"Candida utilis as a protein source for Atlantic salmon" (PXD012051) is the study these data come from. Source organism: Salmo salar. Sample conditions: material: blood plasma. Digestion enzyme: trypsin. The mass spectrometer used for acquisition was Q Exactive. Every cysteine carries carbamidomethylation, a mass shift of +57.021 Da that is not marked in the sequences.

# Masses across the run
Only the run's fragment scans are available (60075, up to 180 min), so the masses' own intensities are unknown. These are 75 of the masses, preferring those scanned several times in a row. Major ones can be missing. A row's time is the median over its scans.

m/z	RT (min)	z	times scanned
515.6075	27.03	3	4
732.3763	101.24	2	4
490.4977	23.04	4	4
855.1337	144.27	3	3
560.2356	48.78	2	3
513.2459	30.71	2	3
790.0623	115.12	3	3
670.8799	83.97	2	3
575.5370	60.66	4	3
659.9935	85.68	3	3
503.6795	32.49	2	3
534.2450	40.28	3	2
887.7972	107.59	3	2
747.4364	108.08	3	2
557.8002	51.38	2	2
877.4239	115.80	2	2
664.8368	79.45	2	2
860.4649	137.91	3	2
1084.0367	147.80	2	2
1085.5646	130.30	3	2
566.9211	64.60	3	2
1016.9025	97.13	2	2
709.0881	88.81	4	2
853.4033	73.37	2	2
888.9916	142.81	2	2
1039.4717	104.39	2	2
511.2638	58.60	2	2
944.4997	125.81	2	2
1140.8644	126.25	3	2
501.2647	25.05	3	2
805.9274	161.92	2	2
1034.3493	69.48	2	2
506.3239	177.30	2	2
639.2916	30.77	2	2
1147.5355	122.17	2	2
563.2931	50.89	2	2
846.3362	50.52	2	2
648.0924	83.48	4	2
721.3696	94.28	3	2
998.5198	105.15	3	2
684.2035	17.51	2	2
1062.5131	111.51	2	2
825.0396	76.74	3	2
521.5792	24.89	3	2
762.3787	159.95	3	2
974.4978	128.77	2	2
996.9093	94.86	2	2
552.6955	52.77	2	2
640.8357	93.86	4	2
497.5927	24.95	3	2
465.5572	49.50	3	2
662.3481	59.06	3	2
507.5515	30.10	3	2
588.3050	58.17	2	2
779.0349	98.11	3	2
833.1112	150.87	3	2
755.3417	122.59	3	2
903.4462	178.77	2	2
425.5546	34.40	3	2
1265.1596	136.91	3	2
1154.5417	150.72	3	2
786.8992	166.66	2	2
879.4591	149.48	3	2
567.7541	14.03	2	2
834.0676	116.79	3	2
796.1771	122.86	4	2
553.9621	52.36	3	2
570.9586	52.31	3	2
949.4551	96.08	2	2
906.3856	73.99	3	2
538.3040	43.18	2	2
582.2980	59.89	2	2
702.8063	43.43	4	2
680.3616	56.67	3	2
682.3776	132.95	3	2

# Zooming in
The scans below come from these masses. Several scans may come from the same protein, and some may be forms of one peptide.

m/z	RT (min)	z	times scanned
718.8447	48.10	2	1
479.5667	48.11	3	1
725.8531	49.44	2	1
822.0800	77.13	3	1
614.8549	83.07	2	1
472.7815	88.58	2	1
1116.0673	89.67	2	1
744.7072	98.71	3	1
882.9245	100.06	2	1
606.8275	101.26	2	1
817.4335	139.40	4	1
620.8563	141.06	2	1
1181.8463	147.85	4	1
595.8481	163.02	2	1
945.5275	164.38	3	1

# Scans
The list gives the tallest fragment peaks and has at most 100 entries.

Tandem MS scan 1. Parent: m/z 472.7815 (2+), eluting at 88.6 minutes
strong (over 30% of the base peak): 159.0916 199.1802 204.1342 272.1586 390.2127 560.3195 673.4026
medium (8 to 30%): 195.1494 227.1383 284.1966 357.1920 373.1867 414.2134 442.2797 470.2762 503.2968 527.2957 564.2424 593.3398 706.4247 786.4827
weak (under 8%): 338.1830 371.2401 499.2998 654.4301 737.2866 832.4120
Candidate: SAILGLWGK
ID confidence: 99%
Protein: a variant or close relative of Hemoglobin subunit beta (hbb, Q91473)
Peak annotations: 159.0916 immonium W, 204.1342 y2, 272.1586 b3, 284.1966 internal ILG, 357.1920 internal GLW, 373.1867 y3-17, 390.2127 y3, 414.2134 internal GLWG, 470.2762 internal LGLW, 503.2968 y4, 560.3195 y5, 673.4026 y6, 786.4827 y7

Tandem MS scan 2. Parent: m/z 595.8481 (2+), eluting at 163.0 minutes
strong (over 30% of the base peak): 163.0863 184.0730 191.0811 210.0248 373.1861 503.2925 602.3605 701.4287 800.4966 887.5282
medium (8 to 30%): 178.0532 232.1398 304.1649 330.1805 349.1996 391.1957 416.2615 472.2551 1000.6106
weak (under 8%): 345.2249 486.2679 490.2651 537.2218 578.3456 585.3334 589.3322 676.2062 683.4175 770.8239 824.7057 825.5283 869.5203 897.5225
Candidate: (carb)-FLSVVVSALGR
ID confidence: 90%
Protein: a variant or close relative of Hemoglobin subunit beta (hbb, Q91473)
Peak annotations: 163.0863 a1, 191.0811 b1, 232.1398 y2, 304.1649 b2, 345.2249 y3, 373.1861 b3-18, 391.1957 b3, 416.2615 y4, 472.2551 b4-18, 486.2679 y5-17, 490.2651 b4, 503.2925 y5, 585.3334 y6-17, 589.3322 b5, 602.3605 y6, 683.4175 y7-18, 701.4287 y7, 800.4966 y8, 869.5203 y9-18, 887.5282 y9, 1000.6106 y10

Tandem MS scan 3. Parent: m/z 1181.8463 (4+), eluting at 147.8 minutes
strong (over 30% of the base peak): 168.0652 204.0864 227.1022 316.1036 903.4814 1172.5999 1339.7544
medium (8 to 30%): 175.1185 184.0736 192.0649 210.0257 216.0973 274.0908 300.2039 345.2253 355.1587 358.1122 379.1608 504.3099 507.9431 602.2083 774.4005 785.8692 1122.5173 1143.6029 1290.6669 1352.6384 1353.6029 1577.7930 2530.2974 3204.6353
Candidate: not identified

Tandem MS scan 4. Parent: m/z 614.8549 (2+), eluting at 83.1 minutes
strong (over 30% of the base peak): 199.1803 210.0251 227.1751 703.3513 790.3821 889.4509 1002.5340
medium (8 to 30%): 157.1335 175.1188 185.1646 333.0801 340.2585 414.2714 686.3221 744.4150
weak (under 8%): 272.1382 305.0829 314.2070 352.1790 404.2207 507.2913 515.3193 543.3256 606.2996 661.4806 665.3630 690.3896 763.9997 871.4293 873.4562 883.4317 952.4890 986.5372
Candidate: LLIVSPW(ox)TQR
ID confidence: 75%
Protein: Hemoglobin subunit beta (hbb, Q91473) (or a close relative), if the peptide is right
Peak annotations: 175.1188 y1, 199.1803 a2, 227.1751 b2, 340.2585 b3, 352.1790 y5^2, 404.2207 y3, 606.2996 y4, 686.3221 y5-17, 703.3513 y5, 790.3821 y6, 889.4509 y7, 1002.5340 y8

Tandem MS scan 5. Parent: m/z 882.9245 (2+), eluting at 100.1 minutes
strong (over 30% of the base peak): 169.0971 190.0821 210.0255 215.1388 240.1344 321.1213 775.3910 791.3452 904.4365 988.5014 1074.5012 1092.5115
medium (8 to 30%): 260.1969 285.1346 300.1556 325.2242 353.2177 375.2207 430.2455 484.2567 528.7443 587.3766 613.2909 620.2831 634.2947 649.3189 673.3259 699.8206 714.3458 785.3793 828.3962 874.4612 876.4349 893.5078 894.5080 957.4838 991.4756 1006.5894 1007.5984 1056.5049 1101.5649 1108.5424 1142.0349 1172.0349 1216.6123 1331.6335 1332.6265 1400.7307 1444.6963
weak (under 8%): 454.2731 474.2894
Candidate: HFSTFGNLSTPAAIMGN
ID confidence: 99%
Protein: Hemoglobin subunit beta (hbb, Q91473) (or a close relative)
Peak annotations: 190.0821 y2, 240.1344 internal PAA, 285.1346 b2, 321.1213 y3, 353.2177 internal PAAI, 484.2567 internal PAAIM, 620.2831 b5, 673.3259 y7, 714.3458 b14-17^2, 791.3452 b7, 876.4349 a8, 904.4365 b8, 957.4838 y10-17, 991.4756 b9, 1074.5012 b10-18, 1092.5115 b10, 1331.6335 b13, 1332.6265 b13 13C

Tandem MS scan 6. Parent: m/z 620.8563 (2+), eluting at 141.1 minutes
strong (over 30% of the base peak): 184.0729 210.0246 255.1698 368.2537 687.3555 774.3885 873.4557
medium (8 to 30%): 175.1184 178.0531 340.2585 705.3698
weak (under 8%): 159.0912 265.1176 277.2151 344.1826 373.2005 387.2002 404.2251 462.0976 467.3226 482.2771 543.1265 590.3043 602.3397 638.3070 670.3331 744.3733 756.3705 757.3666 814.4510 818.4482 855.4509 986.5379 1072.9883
Candidate: (fo)-LLIVSPWTQR
ID confidence: 90%
Protein: Hemoglobin subunit beta (hbb, Q91473) (or a close relative)
Peak annotations: 159.0912 immonium W, 175.1184 y1, 255.1698 b2, 340.2585 a3, 344.1826 y5^2, 368.2537 b3, 387.2002 y3-17, 404.2251 y3, 467.3226 b4, 590.3043 y4, 670.3331 y5-17, 687.3555 y5, 756.3705 y6-18, 757.3666 y6-17, 774.3885 y6, 855.4509 y7-18, 873.4557 y7, 986.5379 y8

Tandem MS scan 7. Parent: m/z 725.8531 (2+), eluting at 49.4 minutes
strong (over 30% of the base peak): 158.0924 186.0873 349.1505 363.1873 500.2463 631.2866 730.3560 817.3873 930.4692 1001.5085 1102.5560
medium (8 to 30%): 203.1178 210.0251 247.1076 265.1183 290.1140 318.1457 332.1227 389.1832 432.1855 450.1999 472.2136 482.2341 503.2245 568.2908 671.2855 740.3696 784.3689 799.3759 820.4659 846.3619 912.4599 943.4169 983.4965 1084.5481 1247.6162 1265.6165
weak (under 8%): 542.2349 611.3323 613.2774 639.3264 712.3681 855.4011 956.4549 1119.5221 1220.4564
Candidate: NAYTALSVMHSEK
ID confidence: 99%
Protein: Hemoglobin subunit beta (hbb, Q91473) (or a close relative)
Peak annotations: 158.0924 a2, 186.0873 b2, 247.1076 internal YT-18, 265.1183 internal YT, 318.1457 internal SVM, 332.1227 b3-17, 349.1505 b3, 363.1873 y3, 432.1855 b4-18, 450.1999 b4, 482.2341 y4-18, 500.2463 y4, 503.2245 b5-18, 613.2774 y5-18, 631.2866 y5, 730.3560 y6, 799.3759 y7-18, 817.3873 y7, 912.4599 y8-18, 930.4692 y8, 983.4965 y9-18, 1001.5085 y9, 1084.5481 y10-18, 1102.5560 y10, 1247.6162 y11-18, 1265.6165 y11

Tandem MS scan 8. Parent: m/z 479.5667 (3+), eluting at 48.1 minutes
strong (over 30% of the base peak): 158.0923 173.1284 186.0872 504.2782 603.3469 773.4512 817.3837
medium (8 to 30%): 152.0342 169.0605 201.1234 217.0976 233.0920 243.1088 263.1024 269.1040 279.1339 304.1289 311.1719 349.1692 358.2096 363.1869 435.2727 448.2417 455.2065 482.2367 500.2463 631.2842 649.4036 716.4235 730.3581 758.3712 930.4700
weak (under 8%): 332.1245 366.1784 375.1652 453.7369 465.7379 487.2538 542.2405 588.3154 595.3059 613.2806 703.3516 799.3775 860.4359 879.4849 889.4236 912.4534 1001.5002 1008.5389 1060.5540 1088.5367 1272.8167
Candidate: NAYSALSVMHSEK
ID confidence: 99%
Protein: a variant or close relative of Hemoglobin subunit beta (hbb, Q91473)
Peak annotations: 158.0923 a2, 169.0605 b2-17, 186.0872 b2, 332.1245 b3-17, 363.1869 y3, 455.2065 internal SVMH, 465.7379 y8^2, 482.2367 y4-18, 500.2463 y4, 613.2806 y5-18, 631.2842 y5, 730.3581 y6, 799.3775 y7-18, 817.3837 y7, 912.4534 y8-18, 930.4700 y8, 1001.5002 y9, 1088.5367 y10
Probably co-isolated: GQGLVSLER, 2+, precursor 479.77. Ions: 243.1088 b3, 504.2782 y4, 603.3469 y5, 716.4235 y6, 773.4512 y7

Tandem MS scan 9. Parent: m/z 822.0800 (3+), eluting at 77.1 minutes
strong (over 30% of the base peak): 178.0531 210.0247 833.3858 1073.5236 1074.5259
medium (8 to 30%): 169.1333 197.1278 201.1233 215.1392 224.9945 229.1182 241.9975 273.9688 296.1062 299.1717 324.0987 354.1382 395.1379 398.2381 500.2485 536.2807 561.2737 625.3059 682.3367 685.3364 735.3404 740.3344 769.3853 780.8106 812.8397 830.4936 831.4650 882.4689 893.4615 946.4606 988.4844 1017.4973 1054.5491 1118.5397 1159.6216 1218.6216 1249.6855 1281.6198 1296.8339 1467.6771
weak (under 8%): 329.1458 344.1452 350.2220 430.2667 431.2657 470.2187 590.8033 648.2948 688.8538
Candidate: AVQNLDDIKNAYTALSVM(ox)HSEK isolated at M+1
ID confidence: 75%
Next best: AVQNLDDIKN(deam)AYTALSVM(ox)HSEK (10%)
Deamidation and a 13C precursor both add about 1 Da.
Protein: Hemoglobin subunit beta (hbb, Q91473) (or a close relative)
Peak annotations for the first candidate: 299.1717 b3, 500.2485 y4, 769.3853 y7-64, 833.3858 y7, 882.4689 y8-64, 946.4606 y8, 1017.4973 y9, 1054.5491 y10-64, 1074.5259 y19-17^2, 1118.5397 y10, 1281.6198 y11

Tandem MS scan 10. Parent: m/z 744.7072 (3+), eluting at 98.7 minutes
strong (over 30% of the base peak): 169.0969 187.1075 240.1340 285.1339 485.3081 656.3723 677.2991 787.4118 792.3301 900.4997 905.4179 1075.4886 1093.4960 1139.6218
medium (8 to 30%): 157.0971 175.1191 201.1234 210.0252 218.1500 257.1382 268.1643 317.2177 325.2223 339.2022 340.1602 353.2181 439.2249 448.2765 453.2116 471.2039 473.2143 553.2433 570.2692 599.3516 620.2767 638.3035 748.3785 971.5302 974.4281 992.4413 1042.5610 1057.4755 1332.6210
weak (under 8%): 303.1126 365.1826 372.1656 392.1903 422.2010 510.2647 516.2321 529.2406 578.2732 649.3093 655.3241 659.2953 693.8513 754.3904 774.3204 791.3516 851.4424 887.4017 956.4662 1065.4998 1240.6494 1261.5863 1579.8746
Candidate: HFSTFGN(deam)LSTPAAIMGNPAVAK
ID confidence: 99%
Protein: Hemoglobin subunit beta (hbb, Q91473) (or a close relative)
Peak annotations: 169.0969 internal PA, 201.1234 y2-17, 218.1500 y2, 240.1340 internal PAA, 257.1382 a2, 268.1643 internal PAV, 285.1339 b2, 303.1126 internal MGN, 317.2177 y3, 339.2022 internal PAVA, 340.1602 internal GNPA, 353.2181 internal PAAI, 372.1656 b3, 453.2116 b8^2, 473.2143 b4, 485.3081 y5, 599.3516 y6, 620.2767 b5, 649.3093 a6, 656.3723 y7, 659.2953 b6-18, 677.2991 b6, 774.3204 b7-18, 787.4118 y8, 792.3301 b7, 887.4017 b8-18, 900.4997 y9, 905.4179 b8, 971.5302 y10, 974.4281 b9-18, 992.4413 b9, 1042.5610 y11, 1065.4998 a10, 1075.4886 b10-18, 1093.4960 b10, 1139.6218 y12, 1261.5863 b12, 1332.6210 b13

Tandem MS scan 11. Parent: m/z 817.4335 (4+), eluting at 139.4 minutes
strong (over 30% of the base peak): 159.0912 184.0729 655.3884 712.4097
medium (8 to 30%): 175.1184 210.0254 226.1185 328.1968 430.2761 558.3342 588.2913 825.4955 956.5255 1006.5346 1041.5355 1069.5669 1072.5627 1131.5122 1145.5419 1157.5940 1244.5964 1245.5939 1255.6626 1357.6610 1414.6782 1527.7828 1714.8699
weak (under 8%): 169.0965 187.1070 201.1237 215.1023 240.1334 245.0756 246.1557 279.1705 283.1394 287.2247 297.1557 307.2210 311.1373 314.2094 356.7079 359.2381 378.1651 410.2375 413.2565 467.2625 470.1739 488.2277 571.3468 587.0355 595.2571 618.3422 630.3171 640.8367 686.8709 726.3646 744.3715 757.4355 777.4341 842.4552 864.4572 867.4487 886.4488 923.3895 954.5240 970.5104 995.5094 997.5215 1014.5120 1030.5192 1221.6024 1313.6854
Candidate: VDWTDAERSAILGLWGKISVDEIGPQALAR
ID confidence: 99%
Protein: a variant or close relative of Hemoglobin subunit beta (hbb, Q91473)
Peak annotations: 159.0912 immonium W, 175.1184 y1, 187.1070 a2, 201.1237 internal IS, 215.1023 b2, 226.1185 internal PQ, 245.0756 internal DE, 246.1557 y2, 283.1394 internal GPQ, 297.1557 internal PQA, 328.1968 y6^2, 356.7079 y7^2, 359.2381 y3, 410.2375 internal PQAL, 413.2565 y8^2, 430.2761 y4, 558.3342 y5, 618.3422 y17^3, 655.3884 y6, 712.4097 y7, 777.4341 y15^2, 825.4955 y8, 954.5240 y9, 997.5215 b18-18^2, 1006.5346 b18^2, 1041.5355 b19-17^2, 1069.5669 y10, 1131.5122 b10, 1221.6024 b22^2, 1244.5964 b11, 1245.5939 b11 13C, 1255.6626 y12, 1357.6610 b12, 1414.6782 b13, 1527.7828 b14

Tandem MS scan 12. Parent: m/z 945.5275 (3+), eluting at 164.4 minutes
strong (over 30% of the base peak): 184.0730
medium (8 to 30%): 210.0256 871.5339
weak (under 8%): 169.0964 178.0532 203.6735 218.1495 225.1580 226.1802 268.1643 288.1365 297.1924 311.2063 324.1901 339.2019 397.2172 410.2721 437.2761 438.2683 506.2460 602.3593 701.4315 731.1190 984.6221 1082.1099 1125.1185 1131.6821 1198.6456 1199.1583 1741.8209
Candidate: LGPAVFSADIQEAFQKFLAVVVSALGR isolated at M+1
ID confidence: 90%
Protein: a variant or close relative of Hemoglobin subunit beta (hbb, Q91473)
Peak annotations: 268.1643 b3, 311.2063 a4, 339.2019 b4, 410.2721 a5, 438.2683 b5, 602.3593 y6, 701.4315 y7, 871.5339 y9, 984.6221 y10, 1125.1185 y21^2, 1131.6821 y11, 1198.6456 y22^2

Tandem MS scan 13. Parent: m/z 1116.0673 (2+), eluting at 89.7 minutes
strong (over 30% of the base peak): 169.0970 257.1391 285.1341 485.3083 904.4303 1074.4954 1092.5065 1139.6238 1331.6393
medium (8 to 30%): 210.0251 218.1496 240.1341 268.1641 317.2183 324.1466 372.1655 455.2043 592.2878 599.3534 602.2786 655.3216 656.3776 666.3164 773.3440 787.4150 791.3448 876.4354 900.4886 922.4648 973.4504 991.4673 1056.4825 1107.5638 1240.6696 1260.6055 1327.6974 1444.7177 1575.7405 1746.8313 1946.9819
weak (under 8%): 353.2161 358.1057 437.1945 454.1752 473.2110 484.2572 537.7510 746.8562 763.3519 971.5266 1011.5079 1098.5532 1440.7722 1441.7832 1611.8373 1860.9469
Compared with scan 10, the neutral mass is about 0.98 Da lighter. Recurring here: that scan's y3, y5, y6, y7, y8, y9, y10 and y12. Shifted by that mass: scan 10's b7 to 791.3448, b8 to 904.4303, b9 to 991.4673, b10 to 1092.5065, b12 to 1260.6055.
Candidate: HFSTFGNLSTPAAIMGNPAVAK
ID confidence: 99%
Protein: Hemoglobin subunit beta (hbb, Q91473) (or a close relative)
Peak annotations: 169.0970 internal PA, 218.1496 y2, 240.1341 internal PAA, 257.1391 a2, 268.1641 internal PAV, 285.1341 b2, 317.2183 y3, 353.2161 internal PAAI, 372.1655 b3, 455.2043 b4-18, 473.2110 b4, 484.2572 internal PAAIM, 485.3083 y5, 599.3534 y6, 602.2786 b5-18, 656.3776 y7, 666.3164 b13^2, 763.3519 a7, 773.3440 b7-18, 787.4150 y8, 791.3448 b7, 876.4354 a8, 900.4886 y9, 904.4303 b8, 971.5266 y10, 973.4504 b9-18, 991.4673 b9, 1074.4954 b10-18, 1092.5065 b10, 1107.5638 p-17^2, 1139.6238 y12, 1240.6696 y13, 1260.6055 b12, 1327.6974 y14, 1331.6393 b13, 1440.7722 y15, 1441.7832 y15 13C, 1444.7177 b14, 1575.7405 b15, 1611.8373 y17, 1746.8313 b17, 1946.9819 y20

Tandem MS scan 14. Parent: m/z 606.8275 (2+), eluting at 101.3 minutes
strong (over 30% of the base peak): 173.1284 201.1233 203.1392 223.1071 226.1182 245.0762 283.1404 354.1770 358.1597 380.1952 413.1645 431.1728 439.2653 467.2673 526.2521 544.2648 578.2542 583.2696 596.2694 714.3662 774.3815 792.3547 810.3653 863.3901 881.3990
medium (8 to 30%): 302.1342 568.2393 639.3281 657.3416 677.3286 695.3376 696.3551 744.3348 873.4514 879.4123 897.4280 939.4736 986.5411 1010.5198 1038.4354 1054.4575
Candidate: ISVDEIGPQALA
ID confidence: 99%
Protein: Hemoglobin subunit beta (hbb, Q91473) (or a close relative)
Peak annotations: 173.1284 a2, 201.1233 b2, 203.1392 y2, 283.1404 internal GPQ, 302.1342 internal SVD, 354.1770 internal GPQA, 358.1597 internal DEI, 526.2521 b5-18, 544.2648 b5, 639.3281 b6-18, 657.3416 b6, 696.3551 b7-18, 714.3662 b7, 939.4736 b9, 1010.5198 b10

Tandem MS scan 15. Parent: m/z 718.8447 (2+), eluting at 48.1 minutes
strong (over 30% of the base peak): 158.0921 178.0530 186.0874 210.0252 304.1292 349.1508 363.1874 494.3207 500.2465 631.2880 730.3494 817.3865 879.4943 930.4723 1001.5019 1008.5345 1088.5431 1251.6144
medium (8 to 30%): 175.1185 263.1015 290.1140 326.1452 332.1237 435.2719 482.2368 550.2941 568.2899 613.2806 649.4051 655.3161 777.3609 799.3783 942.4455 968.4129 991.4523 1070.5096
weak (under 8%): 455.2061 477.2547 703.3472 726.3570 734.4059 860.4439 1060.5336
The same neutral mass as scan 8, at another charge and at about the same time. Recurring here: that scan's y3, y4, y5, y6, y7, y8, y9 and y10.
Candidate: NAYSALSVMHSEK
ID confidence: 99%
Protein: a variant or close relative of Hemoglobin subunit beta (hbb, Q91473)
Peak annotations: 158.0921 a2, 186.0874 b2, 332.1237 b3-17, 349.1508 b3, 363.1874 y3, 455.2061 internal SVMH, 482.2368 y4-18, 500.2465 y4, 613.2806 y5-18, 631.2880 y5, 730.3494 y6, 799.3783 y7-18, 817.3865 y7, 930.4723 y8, 1001.5019 y9, 1088.5431 y10, 1251.6144 y11

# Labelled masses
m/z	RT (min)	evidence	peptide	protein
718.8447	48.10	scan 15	NAYSALSVMHSEK	a variant or close relative of hbb
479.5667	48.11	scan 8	NAYSALSVMHSEK	a variant or close relative of hbb
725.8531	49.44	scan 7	NAYTALSVMHSEK	hbb (or a close relative)
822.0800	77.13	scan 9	AVQNLDDIKNAYTALSVM(ox)HSEK isolated at M+1 (uncertain)	hbb (or a close relative)
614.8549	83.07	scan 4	LLIVSPW(ox)TQR (uncertain)	hbb (or a close relative), if the peptide is right
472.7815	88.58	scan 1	SAILGLWGK	a variant or close relative of hbb
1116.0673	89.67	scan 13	HFSTFGNLSTPAAIMGNPAVAK	hbb (or a close relative)
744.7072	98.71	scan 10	HFSTFGN(deam)LSTPAAIMGNPAVAK	hbb (or a close relative)
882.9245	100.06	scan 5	HFSTFGNLSTPAAIMGN	hbb (or a close relative)
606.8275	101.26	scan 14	ISVDEIGPQALA	hbb (or a close relative)
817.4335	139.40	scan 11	VDWTDAERSAILGLWGKISVDEIGPQALAR	a variant or close relative of hbb
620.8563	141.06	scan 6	(fo)-LLIVSPWTQR	hbb (or a close relative)
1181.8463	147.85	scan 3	unlabelled	-
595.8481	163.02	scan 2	(carb)-FLSVVVSALGR	a variant or close relative of hbb
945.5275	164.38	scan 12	LGPAVFSADIQEAFQKFLAVVVSALGR isolated at M+1	a variant or close relative of hbb

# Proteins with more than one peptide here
- Scans 1, 2, 5, 6, 7, 8, 9, 10, 11, 12, 13, 14 and 15: 11 peptides of Hemoglobin subunit beta (hbb, Q91473) or of its close relatives. Scan 4 may belong here too.